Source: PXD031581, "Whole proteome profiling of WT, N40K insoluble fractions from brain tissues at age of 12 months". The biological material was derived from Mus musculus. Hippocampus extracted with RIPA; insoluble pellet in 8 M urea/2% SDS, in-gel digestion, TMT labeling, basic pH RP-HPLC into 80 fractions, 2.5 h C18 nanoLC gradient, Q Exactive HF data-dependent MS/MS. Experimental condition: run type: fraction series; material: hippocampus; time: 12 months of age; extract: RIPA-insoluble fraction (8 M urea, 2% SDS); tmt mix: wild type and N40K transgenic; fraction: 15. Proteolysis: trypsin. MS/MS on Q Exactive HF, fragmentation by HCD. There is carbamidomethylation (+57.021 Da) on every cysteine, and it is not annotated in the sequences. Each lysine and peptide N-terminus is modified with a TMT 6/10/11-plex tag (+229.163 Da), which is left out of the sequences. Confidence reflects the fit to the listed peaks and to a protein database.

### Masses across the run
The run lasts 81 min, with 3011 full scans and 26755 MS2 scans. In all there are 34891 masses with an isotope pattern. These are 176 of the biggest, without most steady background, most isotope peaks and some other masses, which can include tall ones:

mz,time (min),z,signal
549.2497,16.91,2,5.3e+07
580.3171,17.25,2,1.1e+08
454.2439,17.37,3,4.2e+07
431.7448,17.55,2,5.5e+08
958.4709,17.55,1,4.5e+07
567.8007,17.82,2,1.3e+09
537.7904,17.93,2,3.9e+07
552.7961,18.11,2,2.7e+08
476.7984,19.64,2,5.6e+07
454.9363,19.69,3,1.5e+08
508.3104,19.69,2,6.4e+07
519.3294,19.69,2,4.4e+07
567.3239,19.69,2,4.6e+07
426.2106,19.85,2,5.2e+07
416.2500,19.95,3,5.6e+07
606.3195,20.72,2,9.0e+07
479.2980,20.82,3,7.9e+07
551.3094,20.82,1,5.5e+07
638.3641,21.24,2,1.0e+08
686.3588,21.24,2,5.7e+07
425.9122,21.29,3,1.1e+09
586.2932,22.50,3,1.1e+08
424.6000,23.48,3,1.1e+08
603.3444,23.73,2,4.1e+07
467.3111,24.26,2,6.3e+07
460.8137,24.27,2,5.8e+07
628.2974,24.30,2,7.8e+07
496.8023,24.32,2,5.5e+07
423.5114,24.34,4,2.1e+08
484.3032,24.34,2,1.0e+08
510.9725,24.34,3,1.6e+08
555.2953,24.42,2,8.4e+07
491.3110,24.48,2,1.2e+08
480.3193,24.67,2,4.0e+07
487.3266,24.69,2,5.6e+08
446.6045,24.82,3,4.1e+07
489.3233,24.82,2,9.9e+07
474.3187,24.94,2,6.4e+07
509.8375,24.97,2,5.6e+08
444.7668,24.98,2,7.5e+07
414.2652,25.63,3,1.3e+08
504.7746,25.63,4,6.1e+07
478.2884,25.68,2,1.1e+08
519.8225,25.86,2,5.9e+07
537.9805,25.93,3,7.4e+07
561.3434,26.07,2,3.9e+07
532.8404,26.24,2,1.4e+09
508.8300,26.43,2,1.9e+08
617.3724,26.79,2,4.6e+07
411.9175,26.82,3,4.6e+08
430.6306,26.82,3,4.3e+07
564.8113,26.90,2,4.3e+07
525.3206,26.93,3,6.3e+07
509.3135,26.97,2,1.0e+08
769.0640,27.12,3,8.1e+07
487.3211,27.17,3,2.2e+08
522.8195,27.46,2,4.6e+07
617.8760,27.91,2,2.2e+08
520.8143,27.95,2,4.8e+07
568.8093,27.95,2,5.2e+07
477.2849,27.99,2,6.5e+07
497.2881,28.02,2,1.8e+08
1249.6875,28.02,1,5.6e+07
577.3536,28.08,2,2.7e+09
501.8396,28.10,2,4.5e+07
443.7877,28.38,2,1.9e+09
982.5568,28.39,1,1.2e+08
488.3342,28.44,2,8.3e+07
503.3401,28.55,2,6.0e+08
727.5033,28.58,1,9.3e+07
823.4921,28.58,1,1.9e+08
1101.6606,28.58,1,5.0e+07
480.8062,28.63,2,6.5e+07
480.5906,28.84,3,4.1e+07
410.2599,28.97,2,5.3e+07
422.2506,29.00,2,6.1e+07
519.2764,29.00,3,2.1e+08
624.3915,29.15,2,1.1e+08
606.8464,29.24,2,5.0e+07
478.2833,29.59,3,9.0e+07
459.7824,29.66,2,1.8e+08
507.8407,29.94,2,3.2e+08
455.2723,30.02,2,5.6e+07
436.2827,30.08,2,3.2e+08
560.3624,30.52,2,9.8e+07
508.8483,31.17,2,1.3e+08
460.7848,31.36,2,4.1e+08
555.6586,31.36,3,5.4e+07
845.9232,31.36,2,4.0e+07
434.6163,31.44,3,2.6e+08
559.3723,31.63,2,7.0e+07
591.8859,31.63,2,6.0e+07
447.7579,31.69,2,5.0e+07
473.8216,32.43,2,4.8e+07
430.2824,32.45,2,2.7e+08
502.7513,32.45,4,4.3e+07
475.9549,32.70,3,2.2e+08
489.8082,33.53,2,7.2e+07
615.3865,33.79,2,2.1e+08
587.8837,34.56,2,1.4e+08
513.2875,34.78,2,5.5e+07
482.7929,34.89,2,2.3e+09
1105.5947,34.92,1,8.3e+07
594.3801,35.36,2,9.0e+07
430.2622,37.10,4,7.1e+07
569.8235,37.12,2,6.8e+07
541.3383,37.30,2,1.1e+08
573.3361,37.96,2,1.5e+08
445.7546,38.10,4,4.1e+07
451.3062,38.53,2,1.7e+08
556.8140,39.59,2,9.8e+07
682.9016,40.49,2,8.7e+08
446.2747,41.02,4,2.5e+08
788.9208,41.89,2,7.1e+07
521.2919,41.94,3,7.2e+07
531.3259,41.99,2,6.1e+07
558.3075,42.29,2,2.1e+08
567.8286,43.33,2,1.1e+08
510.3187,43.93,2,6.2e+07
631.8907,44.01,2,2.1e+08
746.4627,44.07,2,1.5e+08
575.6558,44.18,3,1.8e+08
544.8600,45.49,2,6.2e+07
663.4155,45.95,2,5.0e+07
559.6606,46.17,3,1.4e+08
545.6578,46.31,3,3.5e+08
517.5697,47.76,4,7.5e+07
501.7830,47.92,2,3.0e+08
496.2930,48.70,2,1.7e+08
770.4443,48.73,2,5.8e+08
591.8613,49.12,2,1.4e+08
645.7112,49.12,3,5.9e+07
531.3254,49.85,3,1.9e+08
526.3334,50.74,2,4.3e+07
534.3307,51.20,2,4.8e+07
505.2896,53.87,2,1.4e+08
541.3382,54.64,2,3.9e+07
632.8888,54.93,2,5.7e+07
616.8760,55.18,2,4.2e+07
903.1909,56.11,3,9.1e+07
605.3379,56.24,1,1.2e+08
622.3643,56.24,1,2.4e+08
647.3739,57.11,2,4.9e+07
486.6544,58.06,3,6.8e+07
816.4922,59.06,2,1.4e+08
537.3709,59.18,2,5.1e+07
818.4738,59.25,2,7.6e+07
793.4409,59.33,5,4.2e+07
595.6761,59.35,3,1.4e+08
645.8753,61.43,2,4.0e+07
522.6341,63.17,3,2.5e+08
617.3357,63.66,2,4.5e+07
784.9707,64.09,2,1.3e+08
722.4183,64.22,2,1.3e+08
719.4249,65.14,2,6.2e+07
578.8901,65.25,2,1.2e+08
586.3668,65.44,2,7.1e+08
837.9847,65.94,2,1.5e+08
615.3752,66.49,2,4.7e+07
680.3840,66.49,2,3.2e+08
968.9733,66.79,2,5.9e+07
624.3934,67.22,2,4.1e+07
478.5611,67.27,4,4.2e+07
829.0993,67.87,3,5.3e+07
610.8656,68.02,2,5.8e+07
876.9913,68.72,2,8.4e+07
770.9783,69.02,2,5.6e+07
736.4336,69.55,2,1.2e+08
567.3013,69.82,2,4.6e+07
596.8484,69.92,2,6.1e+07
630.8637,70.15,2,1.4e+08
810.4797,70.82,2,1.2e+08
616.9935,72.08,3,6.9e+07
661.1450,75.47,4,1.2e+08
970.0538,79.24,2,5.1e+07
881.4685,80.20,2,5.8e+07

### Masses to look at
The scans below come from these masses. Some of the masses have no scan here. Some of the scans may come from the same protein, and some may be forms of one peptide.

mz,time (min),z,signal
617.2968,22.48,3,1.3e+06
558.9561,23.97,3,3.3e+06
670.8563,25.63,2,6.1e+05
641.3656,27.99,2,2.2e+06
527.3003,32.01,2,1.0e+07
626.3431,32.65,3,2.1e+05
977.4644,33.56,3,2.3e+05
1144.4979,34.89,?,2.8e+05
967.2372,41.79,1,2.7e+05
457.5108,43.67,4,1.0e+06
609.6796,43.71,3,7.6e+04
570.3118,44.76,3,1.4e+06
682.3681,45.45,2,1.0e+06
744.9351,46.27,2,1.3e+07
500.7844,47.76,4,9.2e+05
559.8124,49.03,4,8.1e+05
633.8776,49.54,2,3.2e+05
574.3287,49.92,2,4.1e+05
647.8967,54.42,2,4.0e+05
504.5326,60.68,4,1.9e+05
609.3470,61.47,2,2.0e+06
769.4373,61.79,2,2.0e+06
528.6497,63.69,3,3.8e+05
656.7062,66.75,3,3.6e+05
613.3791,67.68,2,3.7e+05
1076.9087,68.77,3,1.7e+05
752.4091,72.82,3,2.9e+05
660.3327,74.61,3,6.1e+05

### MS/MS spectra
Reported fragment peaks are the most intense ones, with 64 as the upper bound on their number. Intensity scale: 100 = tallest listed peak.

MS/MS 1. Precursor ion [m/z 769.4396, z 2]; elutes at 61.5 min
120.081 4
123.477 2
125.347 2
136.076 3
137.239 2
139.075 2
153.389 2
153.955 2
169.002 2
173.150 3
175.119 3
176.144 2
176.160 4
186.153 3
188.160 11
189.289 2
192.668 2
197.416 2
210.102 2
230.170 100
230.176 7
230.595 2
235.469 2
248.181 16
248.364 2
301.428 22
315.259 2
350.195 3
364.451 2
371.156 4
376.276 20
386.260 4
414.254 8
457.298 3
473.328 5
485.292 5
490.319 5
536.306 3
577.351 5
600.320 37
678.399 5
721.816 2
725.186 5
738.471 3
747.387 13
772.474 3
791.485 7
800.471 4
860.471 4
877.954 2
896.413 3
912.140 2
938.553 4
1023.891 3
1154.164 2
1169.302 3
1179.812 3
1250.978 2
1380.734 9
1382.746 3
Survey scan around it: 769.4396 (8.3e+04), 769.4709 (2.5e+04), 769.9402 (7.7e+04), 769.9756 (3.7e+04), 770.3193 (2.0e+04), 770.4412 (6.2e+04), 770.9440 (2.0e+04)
Best candidate: PSADFLTSNK
Assignment confidence: 99%
Other possibilities: none in contention
Source protein: Dedicator of cytokinesis protein 9 (Dock9, Q8BIK4)
Assignments:
| m/z | ion |
|---|---|
| 230.170 | intact tag |
| 600.320 | b4 |
| 376.276 | y1 |
| 747.387 | b5 |
| 414.254 | b2 |
| 791.485 | y5 |
| 678.399 | y4 |
| 577.351 | y3 |
| 490.319 | y2 |
| 485.292 | b3 |
| 860.471 | b6 |
| 386.260 | a2 |
| 938.553 | y6 |
| 120.081 | immonium F |
| 457.298 | a3 |

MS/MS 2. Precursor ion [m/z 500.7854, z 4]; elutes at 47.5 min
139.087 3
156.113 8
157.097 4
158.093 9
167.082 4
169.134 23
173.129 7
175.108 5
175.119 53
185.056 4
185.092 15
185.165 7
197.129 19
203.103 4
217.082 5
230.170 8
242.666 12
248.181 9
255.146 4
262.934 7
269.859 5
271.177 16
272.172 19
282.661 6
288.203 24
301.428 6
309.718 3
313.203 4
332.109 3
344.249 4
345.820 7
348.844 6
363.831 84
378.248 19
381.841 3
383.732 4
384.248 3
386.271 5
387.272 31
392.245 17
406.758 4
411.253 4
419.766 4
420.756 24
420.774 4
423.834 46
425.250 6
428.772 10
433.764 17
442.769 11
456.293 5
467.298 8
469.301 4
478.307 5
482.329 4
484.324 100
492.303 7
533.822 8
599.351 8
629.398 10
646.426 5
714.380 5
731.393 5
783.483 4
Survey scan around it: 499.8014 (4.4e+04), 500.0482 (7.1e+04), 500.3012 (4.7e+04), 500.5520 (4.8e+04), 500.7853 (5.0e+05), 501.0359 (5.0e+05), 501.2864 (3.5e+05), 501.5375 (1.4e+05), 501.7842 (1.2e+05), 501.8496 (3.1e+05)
Best candidate: RIFHTVTTTDDPVIR
Assignment confidence: 99%
Other possibilities: none in contention
Source protein: Eukaryotic translation initiation factor 3 subunit D (Eif3d, O70194)
Assignments:
| m/z | ion |
|---|---|
| 484.324 | y4 |
| 175.119 | y1 |
| 387.272 | y3 |
| 288.203 | y2 |
| 169.134 | internal-PV-CO |
| 197.129 | internal-PV |
| 433.764 | b5-H2O 2+ |
| 392.245 | b4 2+ |
| 271.177 | y2-NH3 |
| 185.092 | internal-TT-H2O |
| 242.666 | y4 2+ |
| 442.769 | b5 2+ |
| 629.398 | b3-NH3 |
| 158.093 | y1-NH3 |
| 533.822 | b7-H2O 2+ |
| 230.170 | intact tag |
| 599.351 | y5 |
| 467.298 | y4-NH3 |
| 492.303 | b6 2+ |
| 386.271 | b1 |
| 714.380 | y6 |
| 217.082 | internal-TD |
| 175.108 | internal-TT-CO |
| 646.426 | b3 |
| 383.732 | b4-NH3 2+ |
| 482.329 | b2-NH3 |
| 783.483 | b4 |
| 203.103 | internal-TT |
| 332.109 | internal-TDD |

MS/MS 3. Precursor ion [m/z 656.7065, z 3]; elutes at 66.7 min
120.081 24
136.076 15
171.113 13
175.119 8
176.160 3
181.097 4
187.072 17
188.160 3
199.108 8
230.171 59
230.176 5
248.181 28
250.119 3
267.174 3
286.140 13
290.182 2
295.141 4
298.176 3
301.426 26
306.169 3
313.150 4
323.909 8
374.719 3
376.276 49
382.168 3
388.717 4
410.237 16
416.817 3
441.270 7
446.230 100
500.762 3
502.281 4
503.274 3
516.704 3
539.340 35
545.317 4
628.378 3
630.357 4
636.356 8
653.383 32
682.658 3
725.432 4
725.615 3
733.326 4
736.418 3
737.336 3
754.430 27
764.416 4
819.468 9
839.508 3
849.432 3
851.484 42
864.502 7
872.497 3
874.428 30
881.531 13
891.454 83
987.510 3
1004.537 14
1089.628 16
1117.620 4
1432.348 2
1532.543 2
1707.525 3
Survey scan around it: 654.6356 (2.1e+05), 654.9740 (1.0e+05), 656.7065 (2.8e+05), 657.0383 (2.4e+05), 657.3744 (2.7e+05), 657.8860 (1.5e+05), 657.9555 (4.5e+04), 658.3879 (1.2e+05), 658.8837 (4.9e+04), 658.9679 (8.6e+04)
Best candidate: FRNEDIIPTNYK
Assignment confidence: 99%
Other possibilities: none in contention
Source protein: Peroxisomal membrane protein PMP34 (Slc25a17, O70579)
Assignments:
| m/z | ion |
|---|---|
| 446.230 | b5 2+ |
| 891.454 | b5 |
| 230.171 | intact tag |
| 376.276 | y1 |
| 851.484 | y5 |
| 539.340 | y2 |
| 653.383 | y3 |
| 874.428 | b5-NH3 |
| 754.430 | y4 |
| 120.081 | immonium F |
| 1089.628 | a7 |
| 136.076 | immonium Y |
| 1004.537 | b6 |
| 171.113 | internal-PT-CO |
| 636.356 | y3-NH3 |
| 199.108 | internal-PT |
| 1117.620 | b7 |
| 630.357 | b3-NH3 |
| 295.141 | internal-PTN-H2O |
| 181.097 | internal-PT-H2O |
| 313.150 | internal-PTN |
| 388.717 | b4 2+ |
| 987.510 | b6-NH3 |
| 267.174 | b2 2+ |
| 736.418 | y4-H2O |

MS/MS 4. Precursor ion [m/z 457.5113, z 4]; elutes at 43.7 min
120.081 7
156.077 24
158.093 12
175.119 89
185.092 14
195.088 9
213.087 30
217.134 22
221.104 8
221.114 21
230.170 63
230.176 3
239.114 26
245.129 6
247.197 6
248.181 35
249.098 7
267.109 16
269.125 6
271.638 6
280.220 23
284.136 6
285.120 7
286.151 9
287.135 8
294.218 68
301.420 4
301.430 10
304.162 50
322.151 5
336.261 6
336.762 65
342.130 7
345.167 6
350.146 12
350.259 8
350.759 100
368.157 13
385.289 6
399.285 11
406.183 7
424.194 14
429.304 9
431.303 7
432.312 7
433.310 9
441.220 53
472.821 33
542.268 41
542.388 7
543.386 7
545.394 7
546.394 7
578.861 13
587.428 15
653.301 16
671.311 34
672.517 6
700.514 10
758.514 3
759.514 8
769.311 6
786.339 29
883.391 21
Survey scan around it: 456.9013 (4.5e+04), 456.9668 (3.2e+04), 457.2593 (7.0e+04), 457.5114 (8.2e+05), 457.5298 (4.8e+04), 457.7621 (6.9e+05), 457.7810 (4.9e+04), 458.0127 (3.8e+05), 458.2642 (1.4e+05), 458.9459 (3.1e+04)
Best candidate: KLPFPDETHER
Assignment confidence: 99%
Other possibilities: none in contention
Source protein: GPI-anchor transamidase component GPAA1 (Gpaa1, Q9WTK3)
Assignments:
| m/z | ion |
|---|---|
| 350.759 | b2 2+ |
| 175.119 | y1 |
| 294.218 | b1 2+ |
| 230.170 | intact tag |
| 441.220 | y3 |
| 304.162 | y2 |
| 542.268 | y4 |
| 671.311 | y5 |
| 472.821 | b4 2+ |
| 213.087 | internal-PD |
| 786.339 | y6 |
| 239.114 | internal-TH |
| 217.134 | internal-PF-CO |
| 883.391 | y7 |
| 221.114 | y3 2+ |
| 267.109 | internal-HE |
| 653.301 | y5-H2O |
| 587.428 | b1 |
| 424.194 | y3-NH3 |
| 185.092 | internal-PD-CO |
| 368.157 | internal-ETH |
| 578.861 | b6 2+ |
| 158.093 | y1-NH3 |
| 350.146 | internal-ETH-H2O |
| 399.285 | b3 2+ |
| 700.514 | b2 |
| 286.151 | y2-H2O |
| 221.104 | internal-TH-H2O |
| 287.135 | y2-NH3 |
| 342.130 | internal-PDE |
| 249.098 | internal-HE-H2O |
| 120.081 | immonium F |
| 769.311 | y6-NH3 |
| 245.129 | internal-PF |
| 672.517 | a2 |
| 271.638 | y4 2+ |

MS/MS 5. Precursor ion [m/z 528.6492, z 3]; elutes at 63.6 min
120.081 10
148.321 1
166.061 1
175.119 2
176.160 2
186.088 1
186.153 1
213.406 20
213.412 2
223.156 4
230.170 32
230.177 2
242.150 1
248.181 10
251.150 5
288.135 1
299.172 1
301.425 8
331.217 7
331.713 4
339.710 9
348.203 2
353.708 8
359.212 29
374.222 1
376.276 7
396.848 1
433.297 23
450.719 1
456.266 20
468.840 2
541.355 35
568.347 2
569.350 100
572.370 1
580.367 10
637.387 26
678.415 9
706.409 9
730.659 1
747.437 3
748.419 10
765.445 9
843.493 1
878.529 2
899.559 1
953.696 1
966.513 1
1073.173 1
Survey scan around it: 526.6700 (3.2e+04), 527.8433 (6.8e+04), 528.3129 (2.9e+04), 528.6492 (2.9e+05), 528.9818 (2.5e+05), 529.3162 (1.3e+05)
Best candidate: EPLHLQGFGK
Assignment confidence: 99%
Other possibilities: none in contention
Source protein: Microtubule-associated tumor suppressor candidate 2 homolog (Mtus2, Q3UHD3)
Assignments:
| m/z | ion |
|---|---|
| 569.350 | b3 |
| 541.355 | a3 |
| 230.170 | intact tag |
| 359.212 | b1 |
| 637.387 | y4 |
| 433.297 | y2 |
| 456.266 | b2 |
| 580.367 | y3 |
| 120.081 | immonium F |
| 748.419 | y5-NH3 |
| 706.409 | b4 |
| 678.415 | a4 |
| 765.445 | y5 |
| 353.708 | b4 2+ |
| 376.276 | y1 |
| 331.217 | a1 |
| 251.150 | internal-LH |
| 223.156 | internal-LH-CO |
| 878.529 | y6 |
| 348.203 | internal-PLH |
| 186.088 | internal-QG |
| 242.150 | internal-LQ |
| 299.172 | internal-LQG |

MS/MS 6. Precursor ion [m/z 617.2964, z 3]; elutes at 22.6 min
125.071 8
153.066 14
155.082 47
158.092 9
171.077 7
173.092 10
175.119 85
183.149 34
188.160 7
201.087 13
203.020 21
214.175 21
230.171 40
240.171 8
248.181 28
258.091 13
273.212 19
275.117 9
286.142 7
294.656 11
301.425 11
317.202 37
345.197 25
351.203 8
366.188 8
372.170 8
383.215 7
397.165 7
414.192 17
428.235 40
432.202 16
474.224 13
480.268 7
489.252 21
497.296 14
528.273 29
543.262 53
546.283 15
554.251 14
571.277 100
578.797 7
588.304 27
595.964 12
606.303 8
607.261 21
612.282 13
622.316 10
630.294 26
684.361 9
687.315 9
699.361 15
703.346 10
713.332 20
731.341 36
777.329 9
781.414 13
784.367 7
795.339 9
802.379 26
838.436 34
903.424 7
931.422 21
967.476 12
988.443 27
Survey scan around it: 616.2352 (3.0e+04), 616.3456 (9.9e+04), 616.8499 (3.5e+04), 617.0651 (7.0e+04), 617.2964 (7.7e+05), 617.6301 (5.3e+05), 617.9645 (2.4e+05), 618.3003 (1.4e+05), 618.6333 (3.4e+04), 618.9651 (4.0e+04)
Best candidate: DM[+15.9949]DSTAEGPIPCRR
Assignment confidence: 99%
Other possibilities: none in contention
Source protein: Disks large-associated protein 4 (Dlgap4, B1AZP2)
Assignments:
| m/z | ion |
|---|---|
| 571.277 | y4-NH3 |
| 175.119 | y1 |
| 543.262 | b3-CH4SO |
| 155.082 | internal-GP |
| 428.235 | y7 2+ |
| 230.171 | intact tag |
| 317.202 | a1 |
| 731.341 | b5-CH4SO |
| 838.436 | y7-NH3 |
| 528.273 | y9 2+ |
| 988.443 | b8-CH4SO |
| 588.304 | y4 |
| 630.294 | b4-CH4SO |
| 802.379 | b6-CH4SO |
| 345.197 | b1 |
| 931.422 | b7-CH4SO |
| 607.261 | b3 |
| 414.192 | internal-PCR |
| 201.087 | internal-AE |
| 474.224 | b2-H2O |
| 781.414 | y6-NH3 |
| 258.091 | internal-PC |
| 967.476 | y8-NH3 |
| 595.964 | prec-CH4SO 3+ |
| 294.656 | y4 2+ |
| 622.316 | y11 2+ |
| 173.092 | internal-TA |
| 795.339 | b5 |
| 158.092 | y1-NH3 |
| 684.361 | y5-NH3 |
| 777.329 | b5-H2O |
| 286.142 | y4-NH3 2+ |
| 578.797 | y10 2+ |

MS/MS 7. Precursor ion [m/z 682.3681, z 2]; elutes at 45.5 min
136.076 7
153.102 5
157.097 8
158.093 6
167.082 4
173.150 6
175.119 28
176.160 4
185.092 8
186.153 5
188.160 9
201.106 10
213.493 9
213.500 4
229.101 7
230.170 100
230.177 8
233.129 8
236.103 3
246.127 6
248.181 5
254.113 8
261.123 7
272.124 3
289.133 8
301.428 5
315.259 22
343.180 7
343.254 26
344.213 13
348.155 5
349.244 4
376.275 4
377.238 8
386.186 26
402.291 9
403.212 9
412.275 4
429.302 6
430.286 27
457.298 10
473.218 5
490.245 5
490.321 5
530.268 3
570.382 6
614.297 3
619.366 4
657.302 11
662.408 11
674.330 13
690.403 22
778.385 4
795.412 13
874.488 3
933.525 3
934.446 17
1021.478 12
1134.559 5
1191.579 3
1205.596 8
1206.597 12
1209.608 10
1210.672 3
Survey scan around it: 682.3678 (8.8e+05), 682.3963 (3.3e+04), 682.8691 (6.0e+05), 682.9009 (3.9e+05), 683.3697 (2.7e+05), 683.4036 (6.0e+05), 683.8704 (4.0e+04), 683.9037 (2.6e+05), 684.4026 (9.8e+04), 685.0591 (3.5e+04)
Best candidate: LSPYPSSPMR
Assignment confidence: 99%
Other possibilities: none in contention
Source protein: WD repeat-containing protein 47 (Wdr47, Q8CGF6)
Assignments:
| m/z | ion |
|---|---|
| 230.170 | intact tag |
| 175.119 | y1 |
| 430.286 | b2 |
| 386.186 | y3-NH3 |
| 343.254 | b1 |
| 690.403 | b4 |
| 315.259 | a1 |
| 934.446 | y8 |
| 674.330 | y6 |
| 1021.478 | y9 |
| 657.302 | y6-NH3 |
| 662.408 | a4 |
| 201.106 | internal-PM-CO |
| 403.212 | y3 |
| 402.291 | a2 |
| 289.133 | y2-NH3 |
| 233.129 | internal-PY-CO |
| 185.092 | internal-SP |
| 254.113 | internal-PSS-H2O |
| 157.097 | internal-SP-CO |
| 261.123 | internal-PY |
| 229.101 | internal-PM |
| 136.076 | immonium Y |
| 158.093 | y1-NH3 |
| 473.218 | y4-NH3 |
| 490.245 | y4 |
| 348.155 | internal-SPY |
| 412.275 | b2-H2O |
| 167.082 | internal-SP-H2O |
| 272.124 | internal-PSS |
| 874.488 | b6 |

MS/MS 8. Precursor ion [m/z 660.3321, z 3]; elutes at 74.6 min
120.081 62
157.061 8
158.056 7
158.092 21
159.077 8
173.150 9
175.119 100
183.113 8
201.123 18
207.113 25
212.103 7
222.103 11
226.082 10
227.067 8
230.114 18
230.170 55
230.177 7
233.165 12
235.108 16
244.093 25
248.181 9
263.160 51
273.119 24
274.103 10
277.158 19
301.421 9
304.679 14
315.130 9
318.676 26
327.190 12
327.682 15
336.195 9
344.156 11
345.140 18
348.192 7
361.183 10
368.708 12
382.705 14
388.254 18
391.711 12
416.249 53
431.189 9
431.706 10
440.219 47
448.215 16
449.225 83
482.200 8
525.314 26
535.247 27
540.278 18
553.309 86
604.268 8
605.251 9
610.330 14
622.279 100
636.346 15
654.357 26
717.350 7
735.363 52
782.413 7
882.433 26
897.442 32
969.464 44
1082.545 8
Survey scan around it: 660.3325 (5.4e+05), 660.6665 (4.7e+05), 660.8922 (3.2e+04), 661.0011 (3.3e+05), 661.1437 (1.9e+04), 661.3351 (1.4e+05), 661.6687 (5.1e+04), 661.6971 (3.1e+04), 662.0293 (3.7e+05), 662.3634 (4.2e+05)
Best candidate: WHTQDLSFLSSSADR
Assignment confidence: 99%
Other possibilities: none in contention
Source protein: WD repeat-containing protein 47 (Wdr47, Q8CGF6)
Assignments:
| m/z | ion |
|---|---|
| 622.279 | y6 |
| 175.119 | y1 |
| 553.309 | b2 |
| 449.225 | b5 2+ |
| 120.081 | immonium F |
| 230.170 | intact tag |
| 416.249 | b1 |
| 735.363 | y7 |
| 440.219 | b5-H2O 2+ |
| 969.464 | y9 |
| 897.442 | b5 |
| 535.247 | y5 |
| 882.433 | y8 |
| 654.357 | b3 |
| 525.314 | a2 |
| 318.676 | b3-H2O 2+ |
| 207.113 | internal-SF-CO |
| 244.093 | internal-QD |
| 273.119 | y2-NH3 |
| 158.092 | y1-NH3 |
| 277.158 | b2 2+ |
| 345.140 | internal-TQD |
| 230.114 | internal-TQ |
| 388.254 | a1 |
| 201.123 | internal-LS |
| 540.278 | b7-H2O 2+ |
| 448.215 | y4 |
| 235.108 | internal-SF |
| 327.682 | b3 2+ |
| 636.346 | b3-H2O |
| 382.705 | b4-H2O 2+ |
| 391.711 | b4 2+ |
| 344.156 | y3-NH3 |
| 361.183 | y3 |
| 274.103 | internal-SAD |
| 605.251 | y6-NH3 |
| 431.189 | y4-NH3 |
| 482.200 | internal-HTQD |
| 159.077 | internal-SA |
| 1082.545 | y10 |
| 604.268 | y6-H2O |
| 183.113 | internal-LS-H2O |
| 782.413 | b4 |
| 212.103 | internal-TQ-H2O |
| 348.192 | internal-LSF |
| 717.350 | y7-H2O |

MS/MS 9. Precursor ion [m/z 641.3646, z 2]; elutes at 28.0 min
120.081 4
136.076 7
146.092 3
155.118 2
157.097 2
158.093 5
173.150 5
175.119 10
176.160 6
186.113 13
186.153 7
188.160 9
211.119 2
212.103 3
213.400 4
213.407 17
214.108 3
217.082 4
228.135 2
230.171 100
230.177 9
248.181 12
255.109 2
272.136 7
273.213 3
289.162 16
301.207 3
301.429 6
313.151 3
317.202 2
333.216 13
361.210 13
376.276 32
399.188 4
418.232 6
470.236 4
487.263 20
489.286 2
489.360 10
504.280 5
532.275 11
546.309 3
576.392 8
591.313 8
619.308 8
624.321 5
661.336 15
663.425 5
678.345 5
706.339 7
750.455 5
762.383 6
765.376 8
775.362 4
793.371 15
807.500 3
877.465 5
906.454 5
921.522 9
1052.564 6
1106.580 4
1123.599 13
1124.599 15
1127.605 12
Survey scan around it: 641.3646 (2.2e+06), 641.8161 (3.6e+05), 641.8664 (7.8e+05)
Best candidate: MGNSSSIK
Assignment confidence: 99%
Other possibilities: none in contention
Source protein: Serine/threonine-protein kinase SIK3 (Sik3, Q6P4S6)
Assignments:
| m/z | ion |
|---|---|
| 230.171 | intact tag |
| 376.276 | y1 |
| 793.371 | b6 |
| 361.210 | b1 |
| 333.216 | a1 |
| 532.275 | b3 |
| 489.360 | y2 |
| 921.522 | y7 |
| 765.376 | a6 |
| 591.313 | a4 |
| 576.392 | y3 |
| 619.308 | b4 |
| 706.339 | b5 |
| 418.232 | b2 |
| 750.455 | y5 |
| 678.345 | a5 |
| 504.280 | a3 |
| 663.425 | y4 |
| 906.454 | b7 |
| 775.362 | b6-H2O |

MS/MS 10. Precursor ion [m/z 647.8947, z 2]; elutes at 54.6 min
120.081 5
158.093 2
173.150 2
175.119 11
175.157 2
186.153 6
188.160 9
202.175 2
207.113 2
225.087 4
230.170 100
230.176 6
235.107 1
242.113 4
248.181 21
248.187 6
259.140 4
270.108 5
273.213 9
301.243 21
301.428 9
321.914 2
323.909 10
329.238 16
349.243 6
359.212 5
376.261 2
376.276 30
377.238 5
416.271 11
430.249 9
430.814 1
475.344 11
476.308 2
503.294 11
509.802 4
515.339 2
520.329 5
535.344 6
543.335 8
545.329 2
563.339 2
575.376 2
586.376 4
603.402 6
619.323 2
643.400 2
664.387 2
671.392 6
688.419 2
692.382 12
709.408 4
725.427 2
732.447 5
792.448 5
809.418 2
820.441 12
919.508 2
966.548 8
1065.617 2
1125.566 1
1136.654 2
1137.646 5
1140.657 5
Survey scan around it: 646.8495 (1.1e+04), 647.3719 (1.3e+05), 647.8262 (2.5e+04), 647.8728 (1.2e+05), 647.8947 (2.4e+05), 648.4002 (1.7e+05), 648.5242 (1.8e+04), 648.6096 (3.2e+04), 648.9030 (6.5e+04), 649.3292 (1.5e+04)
Best candidate: VSFEQVK
Assignment confidence: 99%
Other possibilities: none in contention
Source protein: Mitogen-activated protein kinase kinase kinase 4 (Map3k4, O08648)
Assignments:
| m/z | ion |
|---|---|
| 230.170 | intact tag |
| 376.276 | y1 |
| 301.243 | a1 |
| 329.238 | b1 |
| 692.382 | b4 |
| 820.441 | b5 |
| 475.344 | y2 |
| 416.271 | b2 |
| 966.548 | y6 |
| 603.402 | y3 |
| 535.344 | a3 |
| 792.448 | a5 |
| 120.081 | immonium F |
| 732.447 | y4 |
| 586.376 | y3-NH3 |
| 563.339 | b3 |
| 545.329 | b3-H2O |
| 664.387 | a4 |
| 919.508 | b6 |

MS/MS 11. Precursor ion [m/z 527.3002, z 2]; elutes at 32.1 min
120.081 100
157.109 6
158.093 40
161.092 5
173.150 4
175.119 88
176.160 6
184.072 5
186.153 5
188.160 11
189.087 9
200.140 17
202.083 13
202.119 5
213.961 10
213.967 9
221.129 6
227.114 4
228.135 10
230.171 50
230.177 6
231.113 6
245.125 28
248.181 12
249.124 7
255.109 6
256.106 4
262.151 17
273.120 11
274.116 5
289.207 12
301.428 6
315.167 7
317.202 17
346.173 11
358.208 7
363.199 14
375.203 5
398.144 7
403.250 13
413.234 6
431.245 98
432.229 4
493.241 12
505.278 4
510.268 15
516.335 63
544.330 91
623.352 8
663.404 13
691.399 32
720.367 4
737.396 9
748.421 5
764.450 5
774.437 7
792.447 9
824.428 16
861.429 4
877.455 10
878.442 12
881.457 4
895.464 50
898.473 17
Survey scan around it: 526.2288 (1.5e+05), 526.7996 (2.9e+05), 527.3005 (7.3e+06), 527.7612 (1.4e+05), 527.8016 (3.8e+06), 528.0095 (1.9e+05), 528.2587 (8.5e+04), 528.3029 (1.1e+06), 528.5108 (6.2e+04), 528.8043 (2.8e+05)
Best candidate: SNLFTSR
Assignment confidence: 70%
Other possibilities: SNIFTSR [25%]
Source protein: Arf-GAP with GTPase, ANK repeat and PH domain-containing protein 1 (Agap1, Q8BXK8) (or a close relative)
Assignments for the first candidate:
| m/z | ion |
|---|---|
| 120.081 | immonium F |
| 431.245 | b2 |
| 544.330 | b3 |
| 175.119 | y1 |
| 516.335 | a3 |
| 230.171 | intact tag |
| 158.093 | y1-NH3 |
| 691.399 | b4 |
| 245.125 | y2-NH3 |
| 262.151 | y2 |
| 317.202 | b1 |
| 200.140 | internal-NL-CO |
| 510.268 | y4 |
| 363.199 | y3 |
| 403.250 | a2 |
| 663.404 | a4 |
| 289.207 | a1 |
| 493.241 | y4-NH3 |
| 346.173 | y3-NH3 |
| 228.135 | internal-NL |
| 189.087 | internal-TS |
| 737.396 | y6 |
| 792.447 | b5 |
| 623.352 | y5 |
| 249.124 | internal-FT |
| 774.437 | b5-H2O |
| 157.109 | y1-H2O |
| 221.129 | internal-FT-CO |
| 231.113 | internal-FT-H2O |
| 413.234 | b2-H2O |
| 161.092 | internal-TS-CO |
| 375.203 | internal-NLF |
| 764.450 | a5 |
| 720.367 | y6-NH3 |

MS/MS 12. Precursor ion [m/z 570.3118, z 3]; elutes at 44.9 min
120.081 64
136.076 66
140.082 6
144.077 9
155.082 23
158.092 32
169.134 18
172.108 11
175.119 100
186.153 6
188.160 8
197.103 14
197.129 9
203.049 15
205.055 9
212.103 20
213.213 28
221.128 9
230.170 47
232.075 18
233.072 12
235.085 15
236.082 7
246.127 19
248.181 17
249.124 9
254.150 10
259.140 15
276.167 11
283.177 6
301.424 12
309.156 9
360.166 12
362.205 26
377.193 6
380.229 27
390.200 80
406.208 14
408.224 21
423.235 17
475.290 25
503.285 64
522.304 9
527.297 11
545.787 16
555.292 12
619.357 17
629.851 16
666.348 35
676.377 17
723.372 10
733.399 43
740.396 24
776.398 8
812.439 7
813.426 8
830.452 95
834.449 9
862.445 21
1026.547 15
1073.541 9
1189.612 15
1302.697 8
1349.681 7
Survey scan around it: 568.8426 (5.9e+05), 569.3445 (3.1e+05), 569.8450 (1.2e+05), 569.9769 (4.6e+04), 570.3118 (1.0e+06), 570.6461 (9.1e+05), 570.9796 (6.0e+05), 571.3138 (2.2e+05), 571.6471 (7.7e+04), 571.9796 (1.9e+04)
Best candidate: CIYGRPGGPVFTR
Assignment confidence: 99%
Other possibilities: none in contention
Source protein: Dedicator of cytokinesis protein 9 (Dock9, Q8BIK4)
Assignments:
| m/z | ion |
|---|---|
| 175.119 | y1 |
| 830.452 | y8 |
| 390.200 | b1 |
| 136.076 | immonium Y |
| 503.285 | b2 |
| 120.081 | immonium F |
| 230.170 | intact tag |
| 733.399 | y7 |
| 666.348 | b3 |
| 158.092 | y1-NH3 |
| 362.205 | a1 |
| 475.290 | a2 |
| 155.082 | internal-PG |
| 862.445 | b5-NH3 |
| 408.224 | internal-PGGPV |
| 212.103 | internal-PGG |
| 169.134 | internal-PV-CO |
| 676.377 | y6 |
| 619.357 | y5 |
| 423.235 | y3 |
| 545.787 | b8 2+ |
| 259.140 | y2-NH3 |
| 1026.547 | y10-NH3 |
| 1189.612 | y11-NH3 |
| 406.208 | y3-NH3 |
| 555.292 | internal-PGGPVF |
| 276.167 | y2 |
| 723.372 | b4 |
| 254.150 | internal-GPV |
| 309.156 | internal-PGGP |
| 249.124 | internal-FT |
| 1073.541 | b8-NH3 |
| 221.128 | internal-FT-CO |
| 522.304 | y4 |
| 197.129 | internal-PV |
| 1302.697 | y12-NH3 |
| 813.426 | y8-NH3 |
| 812.439 | y8-H2O |
| 377.193 | internal-YGR |

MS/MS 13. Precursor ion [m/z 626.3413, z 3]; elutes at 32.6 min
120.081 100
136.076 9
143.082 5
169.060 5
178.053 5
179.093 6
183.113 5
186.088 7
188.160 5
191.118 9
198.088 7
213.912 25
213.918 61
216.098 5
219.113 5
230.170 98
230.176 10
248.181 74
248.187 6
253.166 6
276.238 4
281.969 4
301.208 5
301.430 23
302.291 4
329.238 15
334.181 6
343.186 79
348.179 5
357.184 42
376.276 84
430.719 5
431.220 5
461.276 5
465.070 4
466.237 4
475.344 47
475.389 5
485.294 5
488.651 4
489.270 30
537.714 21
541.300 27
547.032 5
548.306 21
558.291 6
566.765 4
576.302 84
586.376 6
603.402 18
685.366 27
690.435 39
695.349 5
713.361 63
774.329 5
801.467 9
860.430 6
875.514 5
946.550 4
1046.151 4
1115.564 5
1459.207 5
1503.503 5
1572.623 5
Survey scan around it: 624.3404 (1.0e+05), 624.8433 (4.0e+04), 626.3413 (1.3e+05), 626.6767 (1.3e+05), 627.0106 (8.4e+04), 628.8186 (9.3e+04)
Best candidate: VCSHFAAGQSQVK
Assignment confidence: 99%
Other possibilities: none in contention
Source protein: Synaptojanin-1 (Synj1, Q8CHC4)
Assignments:
| m/z | ion |
|---|---|
| 120.081 | immonium F |
| 230.170 | intact tag |
| 576.302 | b3 |
| 376.276 | y1 |
| 713.361 | b4 |
| 475.344 | y2 |
| 357.184 | b4 2+ |
| 690.435 | y4 |
| 489.270 | b2 |
| 685.366 | a4 |
| 548.306 | a3 |
| 603.402 | y3 |
| 329.238 | b1 |
| 801.467 | y5-NH3 |
| 191.118 | internal-FA-CO |
| 198.088 | internal-QS-H2O |
| 186.088 | internal-GQ |
| 586.376 | y3-NH3 |
| 558.291 | b3-H2O |
| 860.430 | b5 |
| 216.098 | internal-QS |
| 348.179 | b4-H2O 2+ |
| 143.082 | internal-AA |
| 219.113 | internal-FA |
| 461.276 | a2 |
| 875.514 | y6 |
| 695.349 | b4-H2O |
| 430.719 | b5 2+ |
| 466.237 | b6 2+ |
| 946.550 | y7 |

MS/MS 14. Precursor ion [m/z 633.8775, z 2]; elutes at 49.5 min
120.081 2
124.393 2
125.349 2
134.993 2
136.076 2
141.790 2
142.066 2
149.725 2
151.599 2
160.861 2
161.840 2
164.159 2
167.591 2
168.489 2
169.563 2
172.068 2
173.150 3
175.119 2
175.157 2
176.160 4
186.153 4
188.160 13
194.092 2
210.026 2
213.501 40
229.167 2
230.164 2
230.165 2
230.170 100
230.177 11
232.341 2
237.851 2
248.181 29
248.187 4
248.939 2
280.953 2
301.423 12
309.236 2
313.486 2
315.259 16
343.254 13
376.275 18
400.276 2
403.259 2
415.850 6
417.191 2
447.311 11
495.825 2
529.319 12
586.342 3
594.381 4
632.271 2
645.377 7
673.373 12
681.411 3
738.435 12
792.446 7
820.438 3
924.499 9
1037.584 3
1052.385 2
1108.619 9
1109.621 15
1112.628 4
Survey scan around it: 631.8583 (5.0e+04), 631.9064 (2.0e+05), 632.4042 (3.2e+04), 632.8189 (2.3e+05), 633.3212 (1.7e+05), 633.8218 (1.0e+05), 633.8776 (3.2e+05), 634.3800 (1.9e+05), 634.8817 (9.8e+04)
Best candidate: LGEGSFAK
Assignment confidence: 99%
Other possibilities: none in contention
Source protein: Hormonally up-regulated neu tumor-associated kinase (Hunk, O88866)
Assignments:
| m/z | ion |
|---|---|
| 230.170 | intact tag |
| 376.275 | y1 |
| 315.259 | a1 |
| 343.254 | b1 |
| 673.373 | b5 |
| 738.435 | y5 |
| 529.319 | b3 |
| 447.311 | y2 |
| 924.499 | y7 |
| 645.377 | a5 |
| 792.446 | a6 |
| 594.381 | y3 |
| 681.411 | y4 |
| 820.438 | b6 |
| 586.342 | b4 |
| 120.081 | immonium F |
| 400.276 | b2 |

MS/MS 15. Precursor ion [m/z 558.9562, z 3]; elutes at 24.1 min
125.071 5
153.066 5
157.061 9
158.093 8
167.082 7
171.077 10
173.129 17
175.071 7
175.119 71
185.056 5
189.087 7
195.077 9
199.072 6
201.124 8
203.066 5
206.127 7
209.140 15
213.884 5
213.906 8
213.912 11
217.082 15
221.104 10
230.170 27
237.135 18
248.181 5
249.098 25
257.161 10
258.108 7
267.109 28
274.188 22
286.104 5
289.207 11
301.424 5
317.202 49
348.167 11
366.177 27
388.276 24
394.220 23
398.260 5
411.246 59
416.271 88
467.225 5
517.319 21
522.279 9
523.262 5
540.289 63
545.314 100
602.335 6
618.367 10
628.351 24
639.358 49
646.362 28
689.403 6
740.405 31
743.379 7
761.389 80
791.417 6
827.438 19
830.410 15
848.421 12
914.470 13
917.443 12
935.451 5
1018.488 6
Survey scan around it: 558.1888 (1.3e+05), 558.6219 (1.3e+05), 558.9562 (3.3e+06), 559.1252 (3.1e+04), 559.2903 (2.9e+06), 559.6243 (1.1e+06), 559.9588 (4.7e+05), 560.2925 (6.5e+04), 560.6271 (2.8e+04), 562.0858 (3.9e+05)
Best candidate: SVETDSSTVEHVR
Assignment confidence: 99%
Other possibilities: none in contention
Source protein: Cytoplasmic FMR1-interacting protein 2 (Cyfip2, Q5SQX6)
Assignments:
| m/z | ion |
|---|---|
| 545.314 | b3 |
| 416.271 | b2 |
| 761.389 | b5 |
| 175.119 | y1 |
| 540.289 | y4 |
| 411.246 | y3 |
| 317.202 | b1 |
| 639.358 | y5 |
| 740.405 | y6 |
| 646.362 | b4 |
| 267.109 | internal-EH |
| 366.177 | internal-VEH |
| 230.170 | intact tag |
| 249.098 | internal-EH-H2O |
| 388.276 | a2 |
| 628.351 | b4-H2O |
| 394.220 | y3-NH3 |
| 274.188 | y2 |
| 517.319 | a3 |
| 827.438 | y7 |
| 237.135 | internal-HV |
| 173.129 | internal-TV-CO |
| 830.410 | b6-H2O |
| 209.140 | internal-HV-CO |
| 217.082 | internal-TD |
| 914.470 | y8 |
| 848.421 | b6 |
| 917.443 | b7-H2O |
| 289.207 | a1 |
| 348.167 | internal-VEH-H2O |
| 257.161 | y2-NH3 |
| 171.077 | internal-ST-H2O |
| 618.367 | a4 |
| 157.061 | internal-SS-H2O |
| 522.279 | y4-H2O |
| 158.093 | y1-NH3 |
| 201.124 | internal-TV |
| 189.087 | internal-ST |
| 206.127 | y3 2+ |
| 743.379 | b5-H2O |
| 175.071 | internal-SS |
| 199.072 | internal-TD-H2O |
| 1018.488 | b8-H2O |
| 523.262 | y4-NH3 |
| 185.056 | internal-DS-H2O |
| 935.451 | b7 |
| 467.225 | internal-TVEH |
| 398.260 | b2-H2O |
| 203.066 | internal-DS |

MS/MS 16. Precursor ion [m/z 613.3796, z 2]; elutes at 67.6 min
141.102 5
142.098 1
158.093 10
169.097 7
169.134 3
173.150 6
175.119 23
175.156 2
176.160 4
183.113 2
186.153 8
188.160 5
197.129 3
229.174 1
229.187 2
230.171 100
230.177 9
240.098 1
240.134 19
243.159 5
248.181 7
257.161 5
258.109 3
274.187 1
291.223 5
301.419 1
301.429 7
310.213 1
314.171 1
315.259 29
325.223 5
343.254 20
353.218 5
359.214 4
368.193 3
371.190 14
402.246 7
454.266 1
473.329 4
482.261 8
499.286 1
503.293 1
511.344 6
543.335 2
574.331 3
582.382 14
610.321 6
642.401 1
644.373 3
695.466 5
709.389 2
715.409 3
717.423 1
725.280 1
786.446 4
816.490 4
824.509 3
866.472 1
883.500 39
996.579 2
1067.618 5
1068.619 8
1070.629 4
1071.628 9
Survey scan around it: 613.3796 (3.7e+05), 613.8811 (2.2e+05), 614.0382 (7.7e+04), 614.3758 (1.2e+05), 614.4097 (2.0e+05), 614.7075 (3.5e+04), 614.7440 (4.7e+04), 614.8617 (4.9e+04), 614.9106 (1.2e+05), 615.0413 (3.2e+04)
Best candidate: LPAALEQVR
Assignment confidence: 99%
Other possibilities: none in contention
Source protein: Next to BRCA1 gene 1 protein (Nbr1, P97432)
Assignments:
| m/z | ion |
|---|---|
| 230.171 | intact tag |
| 883.500 | y8 |
| 315.259 | a1 |
| 175.119 | y1 |
| 343.254 | b1 |
| 240.134 | internal-PAA |
| 371.190 | internal-LEQ |
| 582.382 | b4 |
| 158.093 | y1-NH3 |
| 482.261 | internal-PAALE |
| 402.246 | y3 |
| 610.321 | internal-PAALEQ |
| 511.344 | b3 |
| 353.218 | internal-PAAL |
| 695.466 | b5 |
| 257.161 | y2-NH3 |
| 786.446 | y7 |
| 824.509 | b6 |
| 644.373 | y5 |
| 715.409 | y6 |
| 866.472 | y8-NH3 |
| 314.171 | internal-ALE |
| 274.187 | y2 |

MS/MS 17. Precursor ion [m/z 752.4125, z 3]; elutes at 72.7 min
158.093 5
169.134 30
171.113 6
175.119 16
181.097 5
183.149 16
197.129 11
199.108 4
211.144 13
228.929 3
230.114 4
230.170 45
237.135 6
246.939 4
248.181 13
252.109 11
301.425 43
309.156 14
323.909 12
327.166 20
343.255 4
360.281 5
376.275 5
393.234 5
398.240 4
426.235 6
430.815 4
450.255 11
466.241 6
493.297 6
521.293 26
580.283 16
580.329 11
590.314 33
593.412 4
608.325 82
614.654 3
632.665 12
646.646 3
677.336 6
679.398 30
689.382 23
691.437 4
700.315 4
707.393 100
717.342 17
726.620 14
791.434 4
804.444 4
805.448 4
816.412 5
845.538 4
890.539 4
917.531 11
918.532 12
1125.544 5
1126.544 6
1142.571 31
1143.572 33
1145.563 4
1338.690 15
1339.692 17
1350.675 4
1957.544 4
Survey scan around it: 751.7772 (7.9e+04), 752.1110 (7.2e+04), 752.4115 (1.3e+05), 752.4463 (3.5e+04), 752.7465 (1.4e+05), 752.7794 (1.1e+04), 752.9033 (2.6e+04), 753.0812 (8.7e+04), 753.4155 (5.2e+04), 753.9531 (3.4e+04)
Best candidate: YGASVPIPVPTQVHNYQR
Assignment confidence: 99%
Other possibilities: none in contention
Source protein: Serine/threonine-protein kinase ULK1 (Ulk1, O70405)
Assignments:
| m/z | ion |
|---|---|
| 707.393 | b5 |
| 608.325 | b4 |
| 230.170 | intact tag |
| 590.314 | b4-H2O |
| 1143.572 | y9 isotope |
| 1142.571 | y9 |
| 679.398 | a5 |
| 169.134 | internal-VP-CO |
| 521.293 | b3 |
| 689.382 | b5-H2O |
| 327.166 | internal-PTQ |
| 717.342 | y5 |
| 1339.692 | y11 isotope |
| 183.149 | internal-PI-CO |
| 175.119 | y1 |
| 580.283 | y4 |
| 1338.690 | y11 |
| 309.156 | internal-PTQ-H2O |
| 211.144 | internal-PI |
| 918.532 | b7 isotope |
| 252.109 | internal-HN |
| 917.531 | b7 |
| 580.329 | a4 |
| 450.255 | b2 |
| 197.129 | internal-VP |
| 426.235 | internal-VPTQ |
| 493.297 | a3 |
| 1126.544 | y9-NH3 isotope |
| 677.336 | internal-PTQVHN |
| 171.113 | internal-PT-CO |
| 237.135 | internal-VH |
| 466.241 | y3 |
| 393.234 | b1 |
| 816.412 | y6 |
| 181.097 | internal-PT-H2O |
| 1125.544 | y9-NH3 |
| 158.093 | y1-NH3 |
| 805.448 | b6 isotope |
| 230.114 | internal-TQ |
| 804.444 | b6 |
| 700.315 | y5-NH3 |
| 199.108 | internal-PT |

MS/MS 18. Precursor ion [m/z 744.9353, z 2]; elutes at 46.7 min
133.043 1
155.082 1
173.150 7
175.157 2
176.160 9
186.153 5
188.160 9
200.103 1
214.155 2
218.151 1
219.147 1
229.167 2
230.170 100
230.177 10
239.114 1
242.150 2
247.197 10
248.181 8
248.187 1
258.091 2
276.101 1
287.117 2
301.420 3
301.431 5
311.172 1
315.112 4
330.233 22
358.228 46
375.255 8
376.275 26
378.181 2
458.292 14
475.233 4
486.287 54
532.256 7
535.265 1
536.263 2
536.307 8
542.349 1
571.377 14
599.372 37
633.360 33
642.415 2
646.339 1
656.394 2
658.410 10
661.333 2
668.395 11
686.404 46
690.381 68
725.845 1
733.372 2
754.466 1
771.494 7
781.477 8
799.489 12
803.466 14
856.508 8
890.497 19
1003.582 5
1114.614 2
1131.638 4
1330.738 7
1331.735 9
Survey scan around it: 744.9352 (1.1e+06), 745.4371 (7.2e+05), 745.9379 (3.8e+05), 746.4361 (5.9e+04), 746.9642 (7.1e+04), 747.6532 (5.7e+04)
Best candidate: QQLSIGPCK
Assignment confidence: 99%
Other possibilities: none in contention
Source protein: Arf-GAP with GTPase, ANK repeat and PH domain-containing protein 1 (Agap1, Q8BXK8)
Assignments:
| m/z | ion |
|---|---|
| 230.170 | intact tag |
| 690.381 | y4 |
| 486.287 | b2 |
| 686.404 | b4 |
| 358.228 | b1 |
| 599.372 | b3 |
| 633.360 | y3 |
| 376.275 | y1 |
| 330.233 | a1 |
| 890.497 | y6 |
| 803.466 | y5 |
| 458.292 | a2 |
| 571.377 | a3 |
| 799.489 | b5 |
| 668.395 | b4-H2O |
| 658.410 | a4 |
| 856.508 | b6 |
| 781.477 | b5-H2O |
| 536.307 | y2 |
| 771.494 | a5 |
| 1003.582 | y7 |
| 315.112 | internal-GPC |
| 1131.638 | y8 |
| 242.150 | internal-QL |
| 258.091 | internal-PC |
| 1114.614 | y8-NH3 |
| 214.155 | internal-QL-CO |
| 155.082 | internal-GP |
| 133.043 | immonium C(cam) |

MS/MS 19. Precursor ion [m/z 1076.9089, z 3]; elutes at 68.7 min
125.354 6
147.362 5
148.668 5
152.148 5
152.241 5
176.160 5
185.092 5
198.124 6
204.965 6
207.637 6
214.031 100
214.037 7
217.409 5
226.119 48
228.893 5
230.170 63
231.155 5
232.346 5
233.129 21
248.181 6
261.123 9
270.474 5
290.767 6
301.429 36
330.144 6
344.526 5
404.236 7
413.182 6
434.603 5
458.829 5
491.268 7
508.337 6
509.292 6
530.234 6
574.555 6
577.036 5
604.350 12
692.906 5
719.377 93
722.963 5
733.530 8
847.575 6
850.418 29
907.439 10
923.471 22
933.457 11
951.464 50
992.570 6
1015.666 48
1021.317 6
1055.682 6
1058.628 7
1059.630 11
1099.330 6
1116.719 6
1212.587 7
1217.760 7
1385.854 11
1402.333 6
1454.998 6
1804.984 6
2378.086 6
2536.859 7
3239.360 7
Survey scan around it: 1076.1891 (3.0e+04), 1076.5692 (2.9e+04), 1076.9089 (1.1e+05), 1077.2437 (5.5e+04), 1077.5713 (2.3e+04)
Best candidate: SSSLDMTPYSTPQMSPATTPANKK as its M+1 isotope
Assignment confidence: 98%
Other possibilities: none in contention
Source protein: GTPase-activating protein and VPS9 domain-containing protein 1 (Gapvd1, Q6PAR5)
Assignments:
| m/z | ion |
|---|---|
| 719.377 | b5 |
| 230.170 | intact tag |
| 951.464 | b7 |
| 1015.666 | y5 |
| 850.418 | b6 |
| 923.471 | a7 |
| 604.350 | b4 |
| 933.457 | b7-H2O |
| 1385.854 | y9 |
| 733.530 | y2 |
| 404.236 | b2 |
| 491.268 | b3 |
| 1217.760 | y7 |
| 508.337 | y5 2+ |
| 847.575 | y3 |
| 1116.719 | y6 |

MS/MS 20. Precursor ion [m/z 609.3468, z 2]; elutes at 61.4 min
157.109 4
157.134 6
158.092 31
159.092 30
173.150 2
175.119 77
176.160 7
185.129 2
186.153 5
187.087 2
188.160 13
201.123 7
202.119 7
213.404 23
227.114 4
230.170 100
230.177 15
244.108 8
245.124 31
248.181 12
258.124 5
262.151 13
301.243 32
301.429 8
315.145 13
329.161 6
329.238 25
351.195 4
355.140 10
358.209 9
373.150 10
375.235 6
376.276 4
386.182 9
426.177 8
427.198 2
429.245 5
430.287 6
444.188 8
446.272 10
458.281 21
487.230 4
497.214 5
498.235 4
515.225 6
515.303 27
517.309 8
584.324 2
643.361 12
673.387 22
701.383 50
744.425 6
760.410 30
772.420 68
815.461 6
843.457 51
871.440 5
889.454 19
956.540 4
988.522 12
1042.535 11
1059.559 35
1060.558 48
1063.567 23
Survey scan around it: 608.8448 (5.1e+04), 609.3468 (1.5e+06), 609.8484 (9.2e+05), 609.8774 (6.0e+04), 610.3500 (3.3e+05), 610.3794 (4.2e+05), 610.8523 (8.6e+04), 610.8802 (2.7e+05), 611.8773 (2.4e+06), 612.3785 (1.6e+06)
Best candidate: VEGWAALSR
Assignment confidence: 99%
Other possibilities: none in contention
Source protein: Ribosomal oxygenase 1 (Riox1, Q9JJF3)
Assignments:
| m/z | ion |
|---|---|
| 230.170 | intact tag |
| 175.119 | y1 |
| 772.420 | b5 |
| 843.457 | b6 |
| 701.383 | b4 |
| 301.243 | a1 |
| 245.124 | y2-NH3 |
| 158.092 | y1-NH3 |
| 760.410 | y7 |
| 159.092 | immonium W |
| 515.303 | b3 |
| 329.238 | b1 |
| 673.387 | a4 |
| 458.281 | b2 |
| 889.454 | y8 |
| 315.145 | internal-GWA |
| 262.151 | y2 |
| 355.140 | internal-EGW-H2O |
| 446.272 | y4 |
| 373.150 | internal-EGW |
| 358.209 | y3-NH3 |
| 386.182 | internal-GWAA |
| 517.309 | y5 |
| 244.108 | internal-GW |
| 444.188 | internal-EGWA |
| 201.123 | internal-LS |
| 744.425 | a5 |
| 430.287 | a2 |
| 815.461 | a6 |
| 157.134 | internal-AL-CO |
| 329.161 | internal-WAA |
| 375.235 | y3 |
| 429.245 | y4-NH3 |
| 258.124 | internal-WA |
| 871.440 | y8-H2O |
| 157.109 | y1-H2O |
| 956.540 | b7 |
| 185.129 | internal-AL |

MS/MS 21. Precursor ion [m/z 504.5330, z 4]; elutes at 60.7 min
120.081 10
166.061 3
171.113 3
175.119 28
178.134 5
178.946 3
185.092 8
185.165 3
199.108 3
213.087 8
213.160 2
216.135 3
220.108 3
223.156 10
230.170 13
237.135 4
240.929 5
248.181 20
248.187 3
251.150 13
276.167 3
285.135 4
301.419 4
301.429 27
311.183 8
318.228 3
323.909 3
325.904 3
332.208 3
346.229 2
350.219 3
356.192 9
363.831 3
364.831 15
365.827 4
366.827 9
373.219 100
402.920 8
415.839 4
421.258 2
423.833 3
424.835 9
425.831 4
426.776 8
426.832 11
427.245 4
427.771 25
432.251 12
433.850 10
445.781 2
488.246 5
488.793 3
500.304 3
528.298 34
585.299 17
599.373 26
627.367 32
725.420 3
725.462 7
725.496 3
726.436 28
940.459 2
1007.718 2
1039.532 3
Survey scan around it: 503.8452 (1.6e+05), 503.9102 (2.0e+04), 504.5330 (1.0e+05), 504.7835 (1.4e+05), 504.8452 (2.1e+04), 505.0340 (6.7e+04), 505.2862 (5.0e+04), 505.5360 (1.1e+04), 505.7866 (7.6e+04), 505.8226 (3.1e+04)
Best candidate: GSPGVVHLVAFHPDPTR
Assignment confidence: 99%
Other possibilities: none in contention
Source protein: Transducin beta-like protein 3 (Tbl3, Q8C4J7)
Assignments:
| m/z | ion |
|---|---|
| 373.219 | y3 |
| 528.298 | b4 |
| 627.367 | b5 |
| 726.436 | b6 |
| 175.119 | y1 |
| 599.373 | a5 |
| 585.299 | y5 |
| 251.150 | internal-HL |
| 230.170 | intact tag |
| 432.251 | b7 2+ |
| 120.081 | immonium F |
| 223.156 | internal-HL-CO |
| 356.192 | y3-NH3 |
| 213.087 | internal-PD |
| 185.092 | internal-SP |
| 488.246 | y4 |
| 285.135 | internal-FH |
| 237.135 | internal-VH |
| 171.113 | internal-VA |
| 350.219 | internal-VHL |
| 199.108 | internal-PT |
| 185.165 | internal-LV-CO |
| 500.304 | a4 |
| 276.167 | y2 |
| 488.793 | b8 2+ |
| 1039.532 | y9 |
| 346.229 | a2 |
| 421.258 | internal-HLVA |
| 940.459 | y8 |
| 213.160 | internal-LV |

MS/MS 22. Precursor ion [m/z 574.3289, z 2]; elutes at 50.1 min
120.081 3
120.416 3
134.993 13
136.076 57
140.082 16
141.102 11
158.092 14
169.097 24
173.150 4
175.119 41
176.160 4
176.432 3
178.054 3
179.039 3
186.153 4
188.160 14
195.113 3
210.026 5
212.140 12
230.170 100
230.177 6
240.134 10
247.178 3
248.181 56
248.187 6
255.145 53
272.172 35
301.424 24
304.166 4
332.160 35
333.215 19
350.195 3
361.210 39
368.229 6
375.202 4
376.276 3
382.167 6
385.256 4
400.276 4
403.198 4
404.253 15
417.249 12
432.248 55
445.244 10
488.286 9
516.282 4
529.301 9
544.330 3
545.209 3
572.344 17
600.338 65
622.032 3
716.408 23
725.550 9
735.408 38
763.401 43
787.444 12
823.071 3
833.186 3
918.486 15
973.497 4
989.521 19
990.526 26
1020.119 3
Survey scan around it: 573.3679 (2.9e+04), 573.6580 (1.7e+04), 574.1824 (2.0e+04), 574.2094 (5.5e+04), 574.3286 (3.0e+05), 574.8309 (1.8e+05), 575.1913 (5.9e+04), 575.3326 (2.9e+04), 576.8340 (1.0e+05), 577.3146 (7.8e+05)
Best candidate: MAPAYLPR
Assignment confidence: 99%
Other possibilities: none in contention
Source protein: Centrosomal protein of 97 kDa (Cep97, Q9CZ62)
Assignments:
| m/z | ion |
|---|---|
| 230.170 | intact tag |
| 600.338 | b4 |
| 136.076 | immonium Y |
| 432.248 | b2 |
| 255.145 | y2-NH3 |
| 763.401 | b5 |
| 175.119 | y1 |
| 361.210 | b1 |
| 735.408 | a5 |
| 332.160 | internal-PAY |
| 272.172 | y2 |
| 169.097 | internal-AP |
| 716.408 | y6 |
| 333.215 | a1 |
| 572.344 | a4 |
| 404.253 | a2 |
| 158.092 | y1-NH3 |
| 787.444 | y7 |
| 141.102 | internal-AP-CO |
| 240.134 | internal-APA |
| 445.244 | internal-PAYL |
| 529.301 | b3 |
| 368.229 | y3-NH3 |
| 403.198 | internal-APAY |
| 385.256 | y3 |
| 350.195 | y6-NH3 2+ |

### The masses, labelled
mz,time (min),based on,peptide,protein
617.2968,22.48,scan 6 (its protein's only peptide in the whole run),DM[+15.9949]DSTAEGPIPCRR,Dlgap4 (rests on one peptide)
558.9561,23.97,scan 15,SVETDSSTVEHVR,Cyfip2
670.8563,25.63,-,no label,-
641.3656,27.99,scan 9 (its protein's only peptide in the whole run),MGNSSSIK,Sik3 (rests on one peptide)
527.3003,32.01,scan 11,SNLFTSR (I or L uncertain),Agap1 (or a close relative)
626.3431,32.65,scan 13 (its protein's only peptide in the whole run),VCSHFAAGQSQVK,Synj1 (rests on one peptide)
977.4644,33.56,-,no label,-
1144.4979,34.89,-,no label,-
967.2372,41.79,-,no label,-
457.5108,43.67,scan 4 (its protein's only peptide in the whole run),KLPFPDETHER,Gpaa1 (rests on one peptide)
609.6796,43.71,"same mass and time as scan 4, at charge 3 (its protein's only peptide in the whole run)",KLPFPDETHER,Gpaa1 (rests on one peptide)
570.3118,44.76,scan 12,CIYGRPGGPVFTR,Dock9
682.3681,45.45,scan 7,LSPYPSSPMR,Wdr47
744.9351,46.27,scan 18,QQLSIGPCK,Agap1
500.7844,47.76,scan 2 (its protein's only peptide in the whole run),RIFHTVTTTDDPVIR,Eif3d (rests on one peptide)
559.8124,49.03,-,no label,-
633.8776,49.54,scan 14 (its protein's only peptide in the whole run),LGEGSFAK,Hunk (rests on one peptide)
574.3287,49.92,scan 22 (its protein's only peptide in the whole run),MAPAYLPR,Cep97 (rests on one peptide)
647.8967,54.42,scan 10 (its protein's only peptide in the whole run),VSFEQVK,Map3k4 (rests on one peptide)
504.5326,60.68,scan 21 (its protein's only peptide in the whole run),GSPGVVHLVAFHPDPTR,Tbl3 (rests on one peptide)
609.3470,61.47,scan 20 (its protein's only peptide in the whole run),VEGWAALSR,Riox1 (rests on one peptide)
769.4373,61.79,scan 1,PSADFLTSNK,Dock9
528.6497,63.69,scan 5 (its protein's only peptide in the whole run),EPLHLQGFGK,Mtus2 (rests on one peptide)
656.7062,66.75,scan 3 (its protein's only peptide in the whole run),FRNEDIIPTNYK,Slc25a17 (rests on one peptide)
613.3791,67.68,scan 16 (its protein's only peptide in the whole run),LPAALEQVR,Nbr1 (rests on one peptide)
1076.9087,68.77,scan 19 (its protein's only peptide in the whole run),SSSLDMTPYSTPQMSPATTPANKK as its M+1 isotope,Gapvd1 (rests on one peptide)
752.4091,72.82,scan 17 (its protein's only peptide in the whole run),YGASVPIPVPTQVHNYQR,Ulk1 (rests on one peptide)
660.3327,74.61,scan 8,WHTQDLSFLSSSADR,Wdr47

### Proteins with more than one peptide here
- Scans 1 and 12: 2 peptides of Dedicator of cytokinesis protein 9 (Dock9, Q8BIK4). These scans cover residues 692-704 and 955-964 of its 2055 residues.
- Scans 7 and 8: 2 peptides of WD repeat-containing protein 47 (Wdr47, Q8CGF6). These scans cover residues 291-300 and 897-911 of its 920 residues.
- Scans 11 and 18: 2 peptides of Arf-GAP with GTPase, ANK repeat and PH domain-containing protein 1 (Agap1, Q8BXK8). These scans cover residues 236-244 and 315-321 of its 857 residues. 1 of the peptides could also come from a close relative.